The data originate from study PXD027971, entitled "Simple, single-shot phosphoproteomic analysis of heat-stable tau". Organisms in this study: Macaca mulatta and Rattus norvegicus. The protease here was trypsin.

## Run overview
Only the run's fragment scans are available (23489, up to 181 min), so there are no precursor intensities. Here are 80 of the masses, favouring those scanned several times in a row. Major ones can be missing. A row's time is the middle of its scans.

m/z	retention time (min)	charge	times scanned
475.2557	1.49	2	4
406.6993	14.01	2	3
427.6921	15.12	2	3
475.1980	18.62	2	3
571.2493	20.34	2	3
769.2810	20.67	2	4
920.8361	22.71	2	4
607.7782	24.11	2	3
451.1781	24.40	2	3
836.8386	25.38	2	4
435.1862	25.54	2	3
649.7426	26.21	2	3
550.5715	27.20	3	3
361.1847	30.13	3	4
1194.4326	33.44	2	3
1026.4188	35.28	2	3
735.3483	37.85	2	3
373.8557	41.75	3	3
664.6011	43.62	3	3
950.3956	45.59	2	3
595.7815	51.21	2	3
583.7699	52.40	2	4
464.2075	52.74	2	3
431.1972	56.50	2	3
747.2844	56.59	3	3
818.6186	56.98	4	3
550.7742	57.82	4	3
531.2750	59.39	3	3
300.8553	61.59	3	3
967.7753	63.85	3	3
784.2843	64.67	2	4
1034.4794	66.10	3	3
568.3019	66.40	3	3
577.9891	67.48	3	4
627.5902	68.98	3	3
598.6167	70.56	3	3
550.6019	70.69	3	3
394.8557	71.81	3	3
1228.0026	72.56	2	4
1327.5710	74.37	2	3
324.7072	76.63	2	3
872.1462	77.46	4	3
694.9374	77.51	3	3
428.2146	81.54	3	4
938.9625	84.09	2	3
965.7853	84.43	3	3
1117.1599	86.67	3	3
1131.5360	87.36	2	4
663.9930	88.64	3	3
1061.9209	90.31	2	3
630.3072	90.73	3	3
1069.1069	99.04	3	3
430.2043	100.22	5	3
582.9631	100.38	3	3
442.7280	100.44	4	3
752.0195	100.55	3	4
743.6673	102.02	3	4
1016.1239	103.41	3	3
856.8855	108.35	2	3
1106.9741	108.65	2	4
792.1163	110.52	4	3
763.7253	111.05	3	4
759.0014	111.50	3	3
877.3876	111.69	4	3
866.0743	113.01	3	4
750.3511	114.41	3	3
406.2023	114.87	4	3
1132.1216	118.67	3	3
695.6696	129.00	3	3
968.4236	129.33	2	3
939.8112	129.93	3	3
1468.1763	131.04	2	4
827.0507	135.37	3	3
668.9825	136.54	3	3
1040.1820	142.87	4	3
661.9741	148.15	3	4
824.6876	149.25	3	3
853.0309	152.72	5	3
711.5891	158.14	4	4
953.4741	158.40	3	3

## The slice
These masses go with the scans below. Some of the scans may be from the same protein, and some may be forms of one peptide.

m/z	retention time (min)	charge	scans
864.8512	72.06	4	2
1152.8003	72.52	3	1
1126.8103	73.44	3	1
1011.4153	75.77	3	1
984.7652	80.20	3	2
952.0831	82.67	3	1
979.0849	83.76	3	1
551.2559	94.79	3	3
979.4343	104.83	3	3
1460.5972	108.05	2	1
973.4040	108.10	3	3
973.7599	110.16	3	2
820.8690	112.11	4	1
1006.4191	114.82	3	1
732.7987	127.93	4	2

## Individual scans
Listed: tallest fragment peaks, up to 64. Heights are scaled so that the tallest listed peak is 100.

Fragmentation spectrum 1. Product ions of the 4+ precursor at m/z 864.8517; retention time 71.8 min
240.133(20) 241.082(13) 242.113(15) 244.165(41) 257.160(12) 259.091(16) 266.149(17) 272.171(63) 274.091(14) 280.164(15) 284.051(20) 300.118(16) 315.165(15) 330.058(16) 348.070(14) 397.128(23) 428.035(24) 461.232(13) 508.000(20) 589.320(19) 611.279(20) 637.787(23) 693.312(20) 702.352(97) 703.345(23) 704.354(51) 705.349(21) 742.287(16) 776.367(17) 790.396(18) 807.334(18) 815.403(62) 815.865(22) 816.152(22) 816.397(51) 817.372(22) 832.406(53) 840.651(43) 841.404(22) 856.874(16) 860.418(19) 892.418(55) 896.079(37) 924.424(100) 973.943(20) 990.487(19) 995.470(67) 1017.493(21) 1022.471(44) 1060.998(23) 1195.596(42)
Likeliest peptide: SEKQS(ph)S(ph)PDQVS(ph)PVSEM(ox)TSTSLYQDKQEGK
Estimated confidence: 45%
Alternative assignments: S(ph)EKQSS(ph)PDQVS(ph)PVSEM(ox)TSTSLYQDKQEGK (confidence 20%); S(ph)EKQS(ph)S(ph)PDQVSPVSEM(ox)TSTSLYQDKQEGK (confidence 15%); S(ph)EKQS(ph)SPDQVS(ph)PVSEM(ox)TSTSLYQDKQEGK (confidence 5%)
Protein: Microtubule-associated protein 1B (EGK_16567, G7MU92)
Fragment annotation (first sequence):
- y3-H2O, 315.165
- y4, 461.232
- y5, 589.320
- y6, 704.354
- y7, 832.406
- y16-CH4SO++, 892.418
- y16++, 924.424
- y17++, 973.943
- y8, 995.470
- y18++, 1022.471
- y10, 1195.596

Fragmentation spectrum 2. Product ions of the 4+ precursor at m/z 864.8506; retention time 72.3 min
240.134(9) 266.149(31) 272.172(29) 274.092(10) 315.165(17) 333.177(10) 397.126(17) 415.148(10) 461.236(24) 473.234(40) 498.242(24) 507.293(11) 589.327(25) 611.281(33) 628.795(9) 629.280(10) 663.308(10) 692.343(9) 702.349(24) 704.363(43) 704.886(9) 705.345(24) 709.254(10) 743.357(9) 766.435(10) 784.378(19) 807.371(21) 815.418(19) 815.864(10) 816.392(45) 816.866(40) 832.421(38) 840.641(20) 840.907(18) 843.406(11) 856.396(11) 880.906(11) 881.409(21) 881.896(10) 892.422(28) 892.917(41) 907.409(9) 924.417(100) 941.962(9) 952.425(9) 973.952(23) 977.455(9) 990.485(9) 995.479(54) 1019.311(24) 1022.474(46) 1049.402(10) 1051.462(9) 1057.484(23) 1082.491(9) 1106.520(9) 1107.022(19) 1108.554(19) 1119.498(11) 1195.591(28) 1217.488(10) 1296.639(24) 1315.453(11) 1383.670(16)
Likeliest peptide: SEKQS(ph)S(ph)PDQVS(ph)PVSEM(ox)TSTSLYQDKQEGK
Estimated confidence: 85%
Alternative assignments: S(ph)EKQSS(ph)PDQVS(ph)PVSEM(ox)TSTSLYQDKQEGK (confidence 5%)
Protein: Microtubule-associated protein 1B (EGK_16567, G7MU92)
Fragment annotation (first sequence):
- y3-H2O, 315.165
- y3, 333.177
- y4, 461.236
- b4, 473.234
- y8++, 498.242
- y5, 589.327
- y12++, 692.343
- y6, 704.363
- b6-H3PO4, 709.254
- y14-CH4SO++, 784.378
- y14-H2O++, 807.371
- y14++, 816.392
- y7, 832.421
- y15++, 880.906
- y15++ isotope, 881.409
- y16-CH4SO++, 892.422
- y16-CH4SO++ isotope, 892.917
- y16++, 924.417
- y17++, 973.952
- y8-H2O, 977.455
- y18-CH4SO++, 990.485
- y8, 995.479
- b8, 1019.311
- y18++, 1022.474
- b9-H3PO4, 1049.402
- y20-H3PO4++, 1106.520
- y20-H3PO4++ isotope, 1107.022
- y9, 1108.554
- y10, 1195.591
- y11, 1296.639
- b11-H3PO4, 1315.453
- y12, 1383.670

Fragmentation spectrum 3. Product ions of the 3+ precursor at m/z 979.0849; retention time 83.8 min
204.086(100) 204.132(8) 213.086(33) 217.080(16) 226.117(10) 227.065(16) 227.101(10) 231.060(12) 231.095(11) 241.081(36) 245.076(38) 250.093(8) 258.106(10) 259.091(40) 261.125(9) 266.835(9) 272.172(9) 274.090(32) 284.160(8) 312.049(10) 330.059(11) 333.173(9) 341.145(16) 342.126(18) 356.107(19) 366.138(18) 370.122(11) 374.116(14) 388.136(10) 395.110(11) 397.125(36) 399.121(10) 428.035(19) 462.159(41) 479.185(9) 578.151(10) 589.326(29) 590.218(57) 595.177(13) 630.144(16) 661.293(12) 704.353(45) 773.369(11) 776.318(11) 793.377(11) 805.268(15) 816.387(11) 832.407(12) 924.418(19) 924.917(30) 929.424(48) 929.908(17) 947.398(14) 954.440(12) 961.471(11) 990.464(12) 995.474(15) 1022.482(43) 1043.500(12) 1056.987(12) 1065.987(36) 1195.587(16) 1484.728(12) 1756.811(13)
Against scan 2, this peptide measures about 521.14 Da lighter. Recurring here: that scan's y5, y6, y7, y8, y10, y14++, y16++ and y18++.
Likeliest peptide: (pyro)-QSS(ph)PDQVSPVSEM(ox)TSTSLYQDKQEGK
Estimated confidence: 65%
Alternative assignments: (pyro)-QS(ph)SPDQVSPVSEM(ox)TSTSLYQDKQEGK (confidence 25%)
Protein: Microtubule-associated protein 1B (EGK_16567, G7MU92)
Fragment annotation (first sequence):
- y2, 204.132
- VSP internal, 284.160
- y3, 333.173
- PDQ internal, 341.145
- b5, 578.151
- y5, 589.326
- y6, 704.353
- b7, 805.268
- y14++, 816.387
- y7, 832.407
- y16++, 924.418
- y16++ isotope, 924.917
- b10-H3PO4, 990.464
- y8, 995.474
- y18++, 1022.482
- y19-H2O++, 1056.987
- y19++, 1065.987
- y10, 1195.587
- y13, 1484.728

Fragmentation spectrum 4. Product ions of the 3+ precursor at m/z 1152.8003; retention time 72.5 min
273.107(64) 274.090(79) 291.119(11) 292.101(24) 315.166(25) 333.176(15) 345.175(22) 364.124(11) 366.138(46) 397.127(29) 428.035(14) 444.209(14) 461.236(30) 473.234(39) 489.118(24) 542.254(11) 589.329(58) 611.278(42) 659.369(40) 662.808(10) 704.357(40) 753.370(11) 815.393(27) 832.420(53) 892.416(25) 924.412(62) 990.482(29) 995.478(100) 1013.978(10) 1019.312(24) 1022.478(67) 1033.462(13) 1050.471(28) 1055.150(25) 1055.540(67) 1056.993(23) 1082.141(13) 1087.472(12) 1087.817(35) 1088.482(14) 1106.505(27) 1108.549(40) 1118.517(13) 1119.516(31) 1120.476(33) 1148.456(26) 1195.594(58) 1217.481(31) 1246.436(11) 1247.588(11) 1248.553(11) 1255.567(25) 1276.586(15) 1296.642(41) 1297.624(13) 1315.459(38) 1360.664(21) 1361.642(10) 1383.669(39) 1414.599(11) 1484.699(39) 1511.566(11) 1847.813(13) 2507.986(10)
The same neutral mass as scan 2, in a different charge state and at about the same time. Shared peaks include that scan's y7, y8, y9, y10, y11, y12, y16++ and y18++.
Likeliest peptide: SEKQS(ph)S(ph)PDQVS(ph)PVSEM(ox)TSTSLYQDKQEGK
Estimated confidence: 98%
Protein: Microtubule-associated protein 1B (EGK_16567, G7MU92)
Fragment annotation:
- y3-H2O, 315.166
- y3, 333.176
- b3, 345.175
- VS(ph)P internal, 364.124
- y4-NH3, 444.209
- y4, 461.236
- b4, 473.234
- b5-H3PO4, 542.254
- y5, 589.329
- y6, 704.357
- y7-NH3, 815.393
- y7, 832.420
- y16-CH4SO++, 892.416
- y16++, 924.412
- y18-CH4SO++, 990.482
- y8, 995.478
- y18-NH3++, 1013.978
- b8, 1019.312
- y18++, 1022.478
- y19-H3PO4++, 1056.993
- y9, 1108.549
- b10-H3PO4, 1148.456
- y10, 1195.594
- b10, 1246.436
- y23-H3PO4++, 1276.586
- y11, 1296.642
- b11-H3PO4, 1315.459
- y12, 1383.669
- b13-H3PO4, 1511.566
- y16, 1847.813

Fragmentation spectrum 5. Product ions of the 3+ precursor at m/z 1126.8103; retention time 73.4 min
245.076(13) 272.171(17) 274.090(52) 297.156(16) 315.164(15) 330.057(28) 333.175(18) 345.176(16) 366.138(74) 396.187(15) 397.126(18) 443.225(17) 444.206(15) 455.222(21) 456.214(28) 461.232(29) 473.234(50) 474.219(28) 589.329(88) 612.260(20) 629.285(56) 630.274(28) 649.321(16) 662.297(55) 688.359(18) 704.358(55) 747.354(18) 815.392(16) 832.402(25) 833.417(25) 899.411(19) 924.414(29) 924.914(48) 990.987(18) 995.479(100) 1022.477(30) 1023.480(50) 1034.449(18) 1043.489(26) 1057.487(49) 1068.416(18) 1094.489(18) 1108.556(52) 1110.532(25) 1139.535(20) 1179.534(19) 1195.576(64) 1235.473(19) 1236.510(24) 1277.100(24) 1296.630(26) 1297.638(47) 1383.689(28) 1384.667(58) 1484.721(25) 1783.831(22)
Likeliest peptide: SEKQSS(ph)PDQVS(ph)PVSEM(ox)TSTSLYQDKQEGK selected as M+2
Estimated confidence: 80%
Alternative assignments: SEKQS(ph)SPDQVS(ph)PVSEM(ox)TSTSLYQDKQEGK selected as M+2 (confidence 15%)
Protein: Microtubule-associated protein 1B (EGK_16567, G7MU92)
Fragment annotation (first sequence):
- y3-H2O, 315.164
- y3, 333.175
- b3, 345.176
- y4-H2O, 443.225
- y4-NH3, 444.206
- b4-H2O, 455.222
- b4-NH3, 456.214
- y4, 461.232
- b4, 473.234
- y5, 589.329
- b6-H3PO4, 629.285
- y6, 704.358
- y7-NH3, 815.392
- y7, 832.402
- y16++, 924.414
- y16++ isotope, 924.914
- y8, 995.479
- y18++, 1022.477
- y9, 1108.556
- y10, 1195.576
- b11-H3PO4, 1235.473
- y11, 1296.630
- y11 isotope, 1297.638
- y12, 1383.689
- y13, 1484.721
- y16-CH4SO, 1783.831

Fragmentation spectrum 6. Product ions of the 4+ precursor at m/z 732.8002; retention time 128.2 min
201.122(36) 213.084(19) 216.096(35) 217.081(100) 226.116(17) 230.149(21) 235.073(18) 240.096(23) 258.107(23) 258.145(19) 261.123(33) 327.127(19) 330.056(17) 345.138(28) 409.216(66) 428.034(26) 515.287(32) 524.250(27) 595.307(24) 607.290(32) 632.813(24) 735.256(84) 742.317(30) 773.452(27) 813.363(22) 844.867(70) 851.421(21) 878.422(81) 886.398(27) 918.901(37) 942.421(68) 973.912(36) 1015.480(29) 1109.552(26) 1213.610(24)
Likeliest peptide: SEQSSM(ox)SIEFGQES(ph)PEHSLAM(ox)DFSR
Estimated confidence: 85%
Protein: Microtubule-associated protein 1B (EGK_16567, G7MU92)
Fragment annotation:
- SI internal, 201.122
- QS internal, 216.096
- b2, 217.081
- SM(ox) internal, 235.073
- EQ-H2O internal, 240.096
- EQ internal, 258.107
- b3-H2O, 327.127
- b3, 345.138
- y3, 409.216
- y4, 524.250
- b7-H2O, 735.256
- y6, 742.317
- y15-H3PO4++, 844.867
- y8, 942.421

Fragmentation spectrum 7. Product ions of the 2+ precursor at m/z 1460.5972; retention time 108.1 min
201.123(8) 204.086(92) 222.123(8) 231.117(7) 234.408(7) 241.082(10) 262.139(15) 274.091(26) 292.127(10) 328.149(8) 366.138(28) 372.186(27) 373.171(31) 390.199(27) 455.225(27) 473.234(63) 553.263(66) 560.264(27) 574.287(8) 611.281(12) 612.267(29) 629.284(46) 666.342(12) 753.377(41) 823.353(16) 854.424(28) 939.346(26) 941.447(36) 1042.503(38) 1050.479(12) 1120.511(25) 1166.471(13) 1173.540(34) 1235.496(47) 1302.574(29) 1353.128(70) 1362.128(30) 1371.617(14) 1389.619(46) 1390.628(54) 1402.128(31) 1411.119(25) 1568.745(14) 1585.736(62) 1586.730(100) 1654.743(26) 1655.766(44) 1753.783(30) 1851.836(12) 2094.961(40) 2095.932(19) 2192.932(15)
Likeliest peptide: SEKQSS(ph)PDQVS(ph)PVSEMTSTSLYQDK selected as M+2
Estimated confidence: 95%
Protein: Microtubule-associated protein 1B (EGK_16567, G7MU92)
Fragment annotation:
- SL internal, 201.123
- y2, 262.139
- YQ internal, 292.127
- b3-NH3, 328.149
- y3-H2O, 372.186
- y3-NH3, 373.171
- y3, 390.199
- b4-H2O, 455.225
- b4, 473.234
- y4, 553.263
- b5, 560.264
- b6-H3PO4, 629.284
- y5, 666.342
- y6, 753.377
- y7, 854.424
- b8, 939.346
- y8, 941.447
- y9, 1042.503
- b10, 1166.471
- y10, 1173.540
- b11-H3PO4, 1235.496
- y11, 1302.574
- y12-H2O, 1371.617
- y12, 1389.619
- y12 isotope, 1390.628
- y14, 1585.736
- y14 isotope, 1586.730
- y15-H3PO4, 1654.743

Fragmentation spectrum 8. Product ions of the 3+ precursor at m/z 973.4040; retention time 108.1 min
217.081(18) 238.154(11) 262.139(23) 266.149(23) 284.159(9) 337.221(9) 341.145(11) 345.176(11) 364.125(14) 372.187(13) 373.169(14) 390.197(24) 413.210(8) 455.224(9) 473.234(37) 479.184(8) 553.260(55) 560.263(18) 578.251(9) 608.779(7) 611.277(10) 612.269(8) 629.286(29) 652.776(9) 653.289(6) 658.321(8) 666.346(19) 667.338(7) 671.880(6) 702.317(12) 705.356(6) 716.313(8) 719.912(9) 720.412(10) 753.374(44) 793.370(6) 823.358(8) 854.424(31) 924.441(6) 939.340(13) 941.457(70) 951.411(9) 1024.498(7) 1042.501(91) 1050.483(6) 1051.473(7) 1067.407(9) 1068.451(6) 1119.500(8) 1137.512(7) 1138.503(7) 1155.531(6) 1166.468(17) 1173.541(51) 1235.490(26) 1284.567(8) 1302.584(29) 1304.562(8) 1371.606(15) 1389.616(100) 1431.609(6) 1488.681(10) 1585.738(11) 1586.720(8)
Likeliest peptide: SEKQSS(ph)PDQVS(ph)PVSEMTSTSLYQDK
Estimated confidence: 98%
Protein: Microtubule-associated protein 1B (EGK_16567, G7MU92)
Fragment annotation:
- b2, 217.081
- y2, 262.139
- PVS-H2O internal, 266.149
- PVS internal, 284.159
- PDQ internal, 341.145
- b3, 345.176
- VS(ph)P internal, 364.125
- y3-H2O, 372.187
- y3-NH3, 373.169
- y3, 390.197
- b4-H2O, 455.224
- b4, 473.234
- y4, 553.260
- b5, 560.263
- b6-H3PO4, 629.286
- y5, 666.346
- b13-H3PO4++, 716.313
- y6, 753.374
- y14++, 793.370
- y7, 854.424
- b8, 939.340
- y8, 941.457
- y9-H2O, 1024.498
- y9, 1042.501
- b9, 1067.407
- y10-H2O, 1155.531
- b10, 1166.468
- y10, 1173.541
- b11-H3PO4, 1235.490
- y11-H2O, 1284.567
- y11, 1302.584
- y12-H2O, 1371.606
- y12, 1389.616
- b13-H3PO4, 1431.609
- y13, 1488.681
- y14, 1585.738

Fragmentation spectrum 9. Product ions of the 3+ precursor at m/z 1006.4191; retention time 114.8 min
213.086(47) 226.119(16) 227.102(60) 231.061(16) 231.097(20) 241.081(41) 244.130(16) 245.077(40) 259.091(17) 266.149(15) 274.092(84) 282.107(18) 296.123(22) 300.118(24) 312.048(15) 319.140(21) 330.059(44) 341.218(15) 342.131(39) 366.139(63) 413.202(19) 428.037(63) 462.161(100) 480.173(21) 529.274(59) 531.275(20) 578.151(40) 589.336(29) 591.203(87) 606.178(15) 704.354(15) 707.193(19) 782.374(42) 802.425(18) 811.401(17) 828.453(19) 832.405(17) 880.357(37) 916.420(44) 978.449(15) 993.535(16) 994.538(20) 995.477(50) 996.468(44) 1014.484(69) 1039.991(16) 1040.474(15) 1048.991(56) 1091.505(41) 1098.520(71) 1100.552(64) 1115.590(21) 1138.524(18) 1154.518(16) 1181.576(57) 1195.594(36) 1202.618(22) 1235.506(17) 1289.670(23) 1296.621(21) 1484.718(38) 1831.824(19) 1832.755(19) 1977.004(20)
Likeliest peptide: QSS(ph)PDQVS(ph)PVSEMTSTSLYQDKQEGK selected as M+1
Estimated confidence: 70%
Alternative assignments: QS(ph)SPDQVS(ph)PVSEMTSTSLYQDKQEGK selected as M+1 (confidence 20%)
Protein: Microtubule-associated protein 1B (EGK_16567, G7MU92)
Fragment annotation (first sequence):
- PVSE internal, 413.202
- b5-NH3, 578.151
- y5, 589.336
- y6, 704.354
- y7, 832.405
- y16++, 916.420
- y8-NH3, 978.449
- y8, 995.477
- y18++, 1014.484
- y19-H3PO4++, 1048.991
- y20-H3PO4++, 1098.520
- y20-H2O++, 1138.524
- y10, 1195.594
- y11, 1296.621
- y13, 1484.718
- y16, 1831.824

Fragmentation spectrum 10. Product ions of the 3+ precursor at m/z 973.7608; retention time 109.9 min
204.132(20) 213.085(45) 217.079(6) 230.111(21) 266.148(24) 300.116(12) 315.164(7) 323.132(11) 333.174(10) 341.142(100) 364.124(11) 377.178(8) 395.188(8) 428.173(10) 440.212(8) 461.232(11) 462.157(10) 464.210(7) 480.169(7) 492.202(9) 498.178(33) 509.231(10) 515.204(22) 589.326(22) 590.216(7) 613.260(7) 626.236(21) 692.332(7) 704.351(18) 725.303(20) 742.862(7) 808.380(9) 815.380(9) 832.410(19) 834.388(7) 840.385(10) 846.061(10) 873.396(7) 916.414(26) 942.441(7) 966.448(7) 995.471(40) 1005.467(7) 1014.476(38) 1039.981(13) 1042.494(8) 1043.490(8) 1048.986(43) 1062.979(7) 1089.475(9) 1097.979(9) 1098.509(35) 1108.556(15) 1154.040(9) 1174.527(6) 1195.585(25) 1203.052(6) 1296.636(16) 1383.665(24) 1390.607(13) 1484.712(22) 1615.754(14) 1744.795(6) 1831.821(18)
Relative to scan 2, the neutral mass is about 537.11 Da lighter. Recurring here: that scan's y6, y7, y8, y9, y10, y11, y12 and y12++.
Likeliest peptide: (pyro)-QSSPDQVS(ph)PVSEMTSTSLYQDKQEGK
Estimated confidence: 99%
Protein: Microtubule-associated protein 1B (EGK_16567, G7MU92)
Fragment annotation:
- y2, 204.132
- PD internal, 213.085
- SE internal, 217.079
- SPD internal, 300.116
- y3-H2O, 315.164
- y3, 333.174
- PDQ internal, 341.142
- VS(ph)P internal, 364.124
- SPDQ internal, 428.173
- PDQV internal, 440.212
- y4, 461.232
- b5-H2O, 480.169
- b5, 498.178
- y5, 589.326
- b6, 626.236
- y12++, 692.332
- y6, 704.351
- b7, 725.303
- y13++, 742.862
- y14++, 808.380
- y7-NH3, 815.380
- y7, 832.410
- y16++, 916.414
- y8, 995.471
- y18-H2O++, 1005.467
- y18++, 1014.476
- y19-H3PO4++, 1048.986
- y19++, 1097.979
- y20-H3PO4++, 1098.509
- y9, 1108.556
- y10, 1195.585
- y11, 1296.636
- y12, 1383.665
- y13, 1484.712
- y14, 1615.754
- y15, 1744.795
- y16, 1831.821

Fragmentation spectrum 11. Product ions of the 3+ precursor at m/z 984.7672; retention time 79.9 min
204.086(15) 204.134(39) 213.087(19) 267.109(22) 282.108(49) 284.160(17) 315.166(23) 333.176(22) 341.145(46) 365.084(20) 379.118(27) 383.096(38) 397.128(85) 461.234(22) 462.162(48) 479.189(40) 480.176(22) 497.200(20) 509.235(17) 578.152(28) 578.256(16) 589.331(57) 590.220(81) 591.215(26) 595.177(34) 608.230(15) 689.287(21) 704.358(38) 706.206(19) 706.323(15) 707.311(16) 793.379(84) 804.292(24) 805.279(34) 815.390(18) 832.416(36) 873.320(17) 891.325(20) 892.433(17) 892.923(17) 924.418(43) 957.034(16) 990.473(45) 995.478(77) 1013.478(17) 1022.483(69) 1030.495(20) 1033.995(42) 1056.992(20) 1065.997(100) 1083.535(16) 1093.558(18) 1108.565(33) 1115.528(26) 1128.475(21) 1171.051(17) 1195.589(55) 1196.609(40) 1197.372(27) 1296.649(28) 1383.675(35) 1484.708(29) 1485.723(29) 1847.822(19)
Against scan 2, the neutral mass is about 504.09 Da lighter. Shared peaks include that scan's y7, y8, y9, y10, y11, y12, y16++ and y18++.
Likeliest peptide: QSS(ph)PDQVSPVSEM(ox)TSTSLYQDKQEGK
Estimated confidence: 85%
Alternative assignments: QS(ph)SPDQVSPVSEM(ox)TSTSLYQDKQEGK (confidence 10%)
Protein: Microtubule-associated protein 1B (EGK_16567, G7MU92)
Fragment annotation (first sequence):
- y2, 204.134
- PD internal, 213.087
- VSP internal, 284.160
- y3-H2O, 315.166
- y3, 333.176
- PDQ internal, 341.145
- b3-H2O, 365.084
- b3, 383.096
- y4, 461.234
- b5-H3PO4, 497.200
- b5-NH3, 578.152
- y5, 589.331
- b5, 595.177
- y6, 704.358
- b6-NH3, 706.206
- b7-H2O, 804.292
- b7-NH3, 805.279
- y7-NH3, 815.390
- y7, 832.416
- b8-H2O, 891.325
- y16++, 924.418
- y18-CH4SO++, 990.473
- y8, 995.478
- y18-H2O++, 1013.478
- y18++, 1022.483
- y19-CH4SO++, 1033.995
- y19-H2O++, 1056.992
- y19++, 1065.997
- y20-CH4SO++, 1083.535
- y9, 1108.565
- y20++, 1115.528
- y21-NH3++, 1171.051
- y10, 1195.589
- y11, 1296.649
- y12, 1383.675
- y13, 1484.708
- y13 isotope, 1485.723
- y16, 1847.822

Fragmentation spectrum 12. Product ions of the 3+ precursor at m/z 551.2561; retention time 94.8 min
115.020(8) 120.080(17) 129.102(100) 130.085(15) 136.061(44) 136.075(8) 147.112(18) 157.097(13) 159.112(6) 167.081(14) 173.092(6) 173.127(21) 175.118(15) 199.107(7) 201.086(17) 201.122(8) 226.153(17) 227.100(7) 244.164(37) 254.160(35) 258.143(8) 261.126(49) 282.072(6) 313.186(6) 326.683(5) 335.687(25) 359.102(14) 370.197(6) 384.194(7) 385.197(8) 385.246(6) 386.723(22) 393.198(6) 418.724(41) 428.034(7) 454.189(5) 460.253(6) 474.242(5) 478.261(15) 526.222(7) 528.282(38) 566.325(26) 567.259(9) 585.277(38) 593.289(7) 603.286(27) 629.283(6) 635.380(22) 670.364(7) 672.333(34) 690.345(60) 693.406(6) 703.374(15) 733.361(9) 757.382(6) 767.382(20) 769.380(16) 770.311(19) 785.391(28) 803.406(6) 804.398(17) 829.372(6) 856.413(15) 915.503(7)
Likeliest peptide: PRPM(ox)SISPPDFS(ph)PK
Estimated confidence: 65%
Alternative assignments: PRPM(ox)SIS(ph)PPDFSPK (confidence 15%); PRP(ox)MSISPPDFS(ph)PK (confidence 15%)
Protein: Microtubule-associated protein 1B (EGK_16567, G7MU92)
Fragment annotation (first sequence):
- immonium F, 120.080
- y1-H2O, 129.102
- y1-NH3, 130.085
- y1, 147.112
- y3-H3PO4++, 157.097
- y2-H2O, 226.153
- y2, 244.164
- b2, 254.160
- y3-H3PO4, 313.186
- b7-H2O++, 384.194
- y7-H3PO4++, 385.197
- b7++, 393.198
- y4-H3PO4, 460.253
- b5, 585.277
- y6-H3PO4, 672.333
- b7-H2O, 767.382
- y7-H3PO4, 769.380
- y6, 770.311
- b7, 785.391
- y8-H3PO4, 856.413
- b9-CH4SO, 915.503

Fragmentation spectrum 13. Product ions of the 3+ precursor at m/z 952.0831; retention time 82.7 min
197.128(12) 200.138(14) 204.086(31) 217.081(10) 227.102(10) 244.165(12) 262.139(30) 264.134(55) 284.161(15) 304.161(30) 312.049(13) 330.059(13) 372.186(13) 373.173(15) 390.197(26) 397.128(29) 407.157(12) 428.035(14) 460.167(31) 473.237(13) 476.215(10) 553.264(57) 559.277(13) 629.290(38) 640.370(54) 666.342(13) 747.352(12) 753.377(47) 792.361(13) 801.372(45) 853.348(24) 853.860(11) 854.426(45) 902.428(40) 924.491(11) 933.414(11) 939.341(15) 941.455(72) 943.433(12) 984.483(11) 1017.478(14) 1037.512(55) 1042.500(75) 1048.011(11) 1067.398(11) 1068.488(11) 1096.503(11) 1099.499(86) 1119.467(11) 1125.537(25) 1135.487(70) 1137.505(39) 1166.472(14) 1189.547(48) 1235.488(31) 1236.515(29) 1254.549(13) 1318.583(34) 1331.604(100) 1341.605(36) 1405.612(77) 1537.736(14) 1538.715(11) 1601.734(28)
Relative to scan 8, this peptide measures about 63.96 Da lighter. Shared peaks include that scan's y2, y3, y4, y5, y6, y7, y8 and y9.
Likeliest peptide: SEKQSS(ph)PDQVSPVSEM(ox)TSTSLYQDK
Estimated confidence: 70%
Alternative assignments: SEKQS(ph)SPDQVSPVSEM(ox)TSTSLYQDK (confidence 30%)
Protein: Microtubule-associated protein 1B (EGK_16567, G7MU92)
Fragment annotation (first sequence):
- PV internal, 197.128
- b2, 217.081
- y2, 262.139
- VSP internal, 284.161
- y3-H2O, 372.186
- y3-NH3, 373.173
- y3, 390.197
- YQD internal, 407.157
- b4, 473.237
- y4, 553.264
- b6-H3PO4, 629.290
- y5, 666.342
- y6, 753.377
- y14-H2O++, 792.361
- y14++, 801.372
- y7, 854.426
- b8, 939.341
- y8, 941.455
- y9, 1042.500
- b9, 1067.398
- b10-H3PO4, 1068.488
- y10-CH4SO, 1125.537
- b10, 1166.472
- y10, 1189.547
- b11-H2O, 1235.488
- y11, 1318.583
- y12, 1405.612
- y14-CH4SO, 1537.736
- y14, 1601.734

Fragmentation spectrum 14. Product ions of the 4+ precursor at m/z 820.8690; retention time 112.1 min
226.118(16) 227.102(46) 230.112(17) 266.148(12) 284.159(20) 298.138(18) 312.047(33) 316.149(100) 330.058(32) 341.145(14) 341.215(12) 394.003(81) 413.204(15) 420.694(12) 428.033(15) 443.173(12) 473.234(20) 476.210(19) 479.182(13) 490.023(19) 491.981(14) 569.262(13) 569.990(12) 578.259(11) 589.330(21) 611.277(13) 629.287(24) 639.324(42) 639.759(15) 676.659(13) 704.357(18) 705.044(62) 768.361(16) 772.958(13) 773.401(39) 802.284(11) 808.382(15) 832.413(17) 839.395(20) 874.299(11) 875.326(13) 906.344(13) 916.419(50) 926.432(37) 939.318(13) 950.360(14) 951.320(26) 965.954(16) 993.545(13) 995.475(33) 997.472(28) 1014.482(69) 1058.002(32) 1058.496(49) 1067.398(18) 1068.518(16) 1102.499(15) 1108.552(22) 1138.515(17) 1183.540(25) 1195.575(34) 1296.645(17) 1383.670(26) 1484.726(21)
Compared with scan 2, the neutral mass is about 175.93 Da lighter. Shared peaks include scan 2's y5, y6, y7, y8, y9, y10, y11 and y12.
Likeliest peptide: SEKQSS(ph)PDQVSPVSEMTSTSLYQDKQEGK
Estimated confidence: 70%
Alternative assignments: SEKQS(ph)SPDQVSPVSEMTSTSLYQDKQEGK (confidence 25%)
Protein: Microtubule-associated protein 1B (EGK_16567, G7MU92)
Fragment annotation (first sequence):
- VSP-H2O internal, 266.148
- VSP internal, 284.159
- y3-NH3, 316.149
- PDQ internal, 341.145
- PVSE internal, 413.204
- b4, 473.234
- b11-H3PO4++, 578.259
- y5, 589.330
- y16+++, 611.277
- b6-H3PO4, 629.287
- y18+++, 676.659
- y6, 704.357
- y14++, 808.382
- y7, 832.413
- y16++, 916.419
- y17++, 965.954
- y8, 995.475
- y18++, 1014.482
- y19++, 1058.002
- y19++ isotope, 1058.496
- b9, 1067.398
- y9, 1108.552
- y10, 1195.575
- y11, 1296.645
- y12, 1383.670
- y13, 1484.726

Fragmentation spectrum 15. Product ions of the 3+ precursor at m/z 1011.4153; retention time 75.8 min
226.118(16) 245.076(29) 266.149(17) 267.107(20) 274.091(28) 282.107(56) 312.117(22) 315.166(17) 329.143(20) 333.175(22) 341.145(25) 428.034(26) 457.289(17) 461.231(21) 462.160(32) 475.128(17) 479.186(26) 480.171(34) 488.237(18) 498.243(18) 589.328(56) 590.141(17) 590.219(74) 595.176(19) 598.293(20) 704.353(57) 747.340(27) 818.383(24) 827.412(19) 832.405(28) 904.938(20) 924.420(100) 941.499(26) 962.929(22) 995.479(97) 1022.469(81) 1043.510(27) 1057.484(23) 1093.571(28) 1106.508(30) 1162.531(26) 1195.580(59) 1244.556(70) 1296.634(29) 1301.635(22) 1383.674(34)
Against scan 11, the neutral mass is about 79.94 Da heavier. Recurring here: that scan's y6, y7, y8, y10, y11, y12, y16++ and y18++.
Likeliest peptide: QSS(ph)PDQVS(ph)PVSEM(ox)TSTSLYQDKQEGK
Estimated confidence: 65%
Alternative assignments: QS(ph)SPDQVS(ph)PVSEM(ox)TSTSLYQDKQEGK (confidence 20%)
Protein: Microtubule-associated protein 1B (EGK_16567, G7MU92)
Fragment annotation (first sequence):
- y3-H2O, 315.166
- y3, 333.175
- PDQ internal, 341.145
- y4, 461.231
- y8++, 498.243
- y5, 589.328
- b5, 595.176
- y10++, 598.293
- y6, 704.353
- y7, 832.405
- y16++, 924.420
- y8, 995.479
- y18++, 1022.469
- y20-H3PO4++, 1106.508
- y10, 1195.580
- y11, 1296.634
- y12, 1383.674

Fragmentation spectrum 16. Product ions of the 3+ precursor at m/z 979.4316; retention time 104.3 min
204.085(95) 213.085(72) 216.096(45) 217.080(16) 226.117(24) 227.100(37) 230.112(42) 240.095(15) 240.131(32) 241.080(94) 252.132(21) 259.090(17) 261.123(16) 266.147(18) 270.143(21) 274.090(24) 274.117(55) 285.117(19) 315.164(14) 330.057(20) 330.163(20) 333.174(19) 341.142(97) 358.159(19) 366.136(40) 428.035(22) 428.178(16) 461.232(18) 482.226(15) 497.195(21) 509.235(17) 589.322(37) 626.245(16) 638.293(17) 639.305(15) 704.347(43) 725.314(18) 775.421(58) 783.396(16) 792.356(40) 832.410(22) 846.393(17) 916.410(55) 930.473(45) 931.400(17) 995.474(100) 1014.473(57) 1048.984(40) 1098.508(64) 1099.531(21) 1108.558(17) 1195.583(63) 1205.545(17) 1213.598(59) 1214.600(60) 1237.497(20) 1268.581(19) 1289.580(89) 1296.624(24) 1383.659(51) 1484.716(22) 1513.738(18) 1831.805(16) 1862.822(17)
Against scan 11, the neutral mass is about 16.01 Da lighter. Recurring here: that scan's y6, y7, y8, y9, y10, y11, y12 and y13. Moved by the same mass, divided by the ion's charge: that scan's y16 to 1831.805, y16++ to 916.410, y18++ to 1014.473.
Likeliest peptide: QSSPDQVS(ph)PVSEMTSTSLYQDKQEGK
Estimated confidence: 99%
Protein: Microtubule-associated protein 1B (EGK_16567, G7MU92)
Fragment annotation:
- b2, 216.096
- b3-H2O, 285.117
- y3-H2O, 315.164
- y3, 333.174
- PDQ internal, 341.142
- y4, 461.232
- b5-H2O, 497.195
- y5, 589.322
- b6-NH3, 626.245
- y6, 704.347
- b7-NH3, 725.314
- y7, 832.410
- y16++, 916.410
- y8, 995.474
- y18++, 1014.473
- y19-H3PO4++, 1048.984
- y20-H3PO4++, 1098.508
- y9, 1108.558
- y10, 1195.583
- y23-H3PO4++, 1268.581
- y11, 1296.624
- y12, 1383.659
- y13, 1484.716
- y16, 1831.805

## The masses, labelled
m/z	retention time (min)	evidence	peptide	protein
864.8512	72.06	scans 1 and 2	SEKQS(ph)S(ph)PDQVS(ph)PVSEM(ox)TSTSLYQDKQEGK (site uncertain)	Microtubule-associated protein 1B (G7MU92)
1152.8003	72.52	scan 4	SEKQS(ph)S(ph)PDQVS(ph)PVSEM(ox)TSTSLYQDKQEGK	Microtubule-associated protein 1B (G7MU92)
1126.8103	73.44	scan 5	SEKQSS(ph)PDQVS(ph)PVSEM(ox)TSTSLYQDKQEGK selected as M+2 (site uncertain)	Microtubule-associated protein 1B (G7MU92)
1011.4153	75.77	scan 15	QSS(ph)PDQVS(ph)PVSEM(ox)TSTSLYQDKQEGK (site uncertain)	Microtubule-associated protein 1B (G7MU92)
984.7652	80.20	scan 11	QSS(ph)PDQVSPVSEM(ox)TSTSLYQDKQEGK (site uncertain)	Microtubule-associated protein 1B (G7MU92)
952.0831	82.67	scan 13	SEKQSS(ph)PDQVSPVSEM(ox)TSTSLYQDK (site uncertain)	Microtubule-associated protein 1B (G7MU92)
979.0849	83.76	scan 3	(pyro)-QSS(ph)PDQVSPVSEM(ox)TSTSLYQDKQEGK (site uncertain)	Microtubule-associated protein 1B (G7MU92)
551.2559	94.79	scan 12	PRPM(ox)SISPPDFS(ph)PK (site uncertain)	Microtubule-associated protein 1B (G7MU92)
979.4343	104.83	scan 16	QSSPDQVS(ph)PVSEMTSTSLYQDKQEGK	Microtubule-associated protein 1B (G7MU92)
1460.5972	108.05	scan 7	SEKQSS(ph)PDQVS(ph)PVSEMTSTSLYQDK selected as M+2	Microtubule-associated protein 1B (G7MU92)
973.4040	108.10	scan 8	SEKQSS(ph)PDQVS(ph)PVSEMTSTSLYQDK	Microtubule-associated protein 1B (G7MU92)
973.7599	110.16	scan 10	(pyro)-QSSPDQVS(ph)PVSEMTSTSLYQDKQEGK	Microtubule-associated protein 1B (G7MU92)
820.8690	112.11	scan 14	SEKQSS(ph)PDQVSPVSEMTSTSLYQDKQEGK (site uncertain)	Microtubule-associated protein 1B (G7MU92)
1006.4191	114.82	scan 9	QSS(ph)PDQVS(ph)PVSEMTSTSLYQDKQEGK selected as M+1 (site uncertain)	Microtubule-associated protein 1B (G7MU92)
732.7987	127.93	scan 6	SEQSSM(ox)SIEFGQES(ph)PEHSLAM(ox)DFSR	Microtubule-associated protein 1B (G7MU92)

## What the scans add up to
- Scans 1, 2, 3, 4, 5, 6, 7, 8, 9, 10, 11, 12, 13, 14, 15 and 16: 5 peptides of Microtubule-associated protein 1B (EGK_16567, G7MU92). These scans cover residues 1433-1461, 1614-1627 and 1640-1664 of its 2468 residues.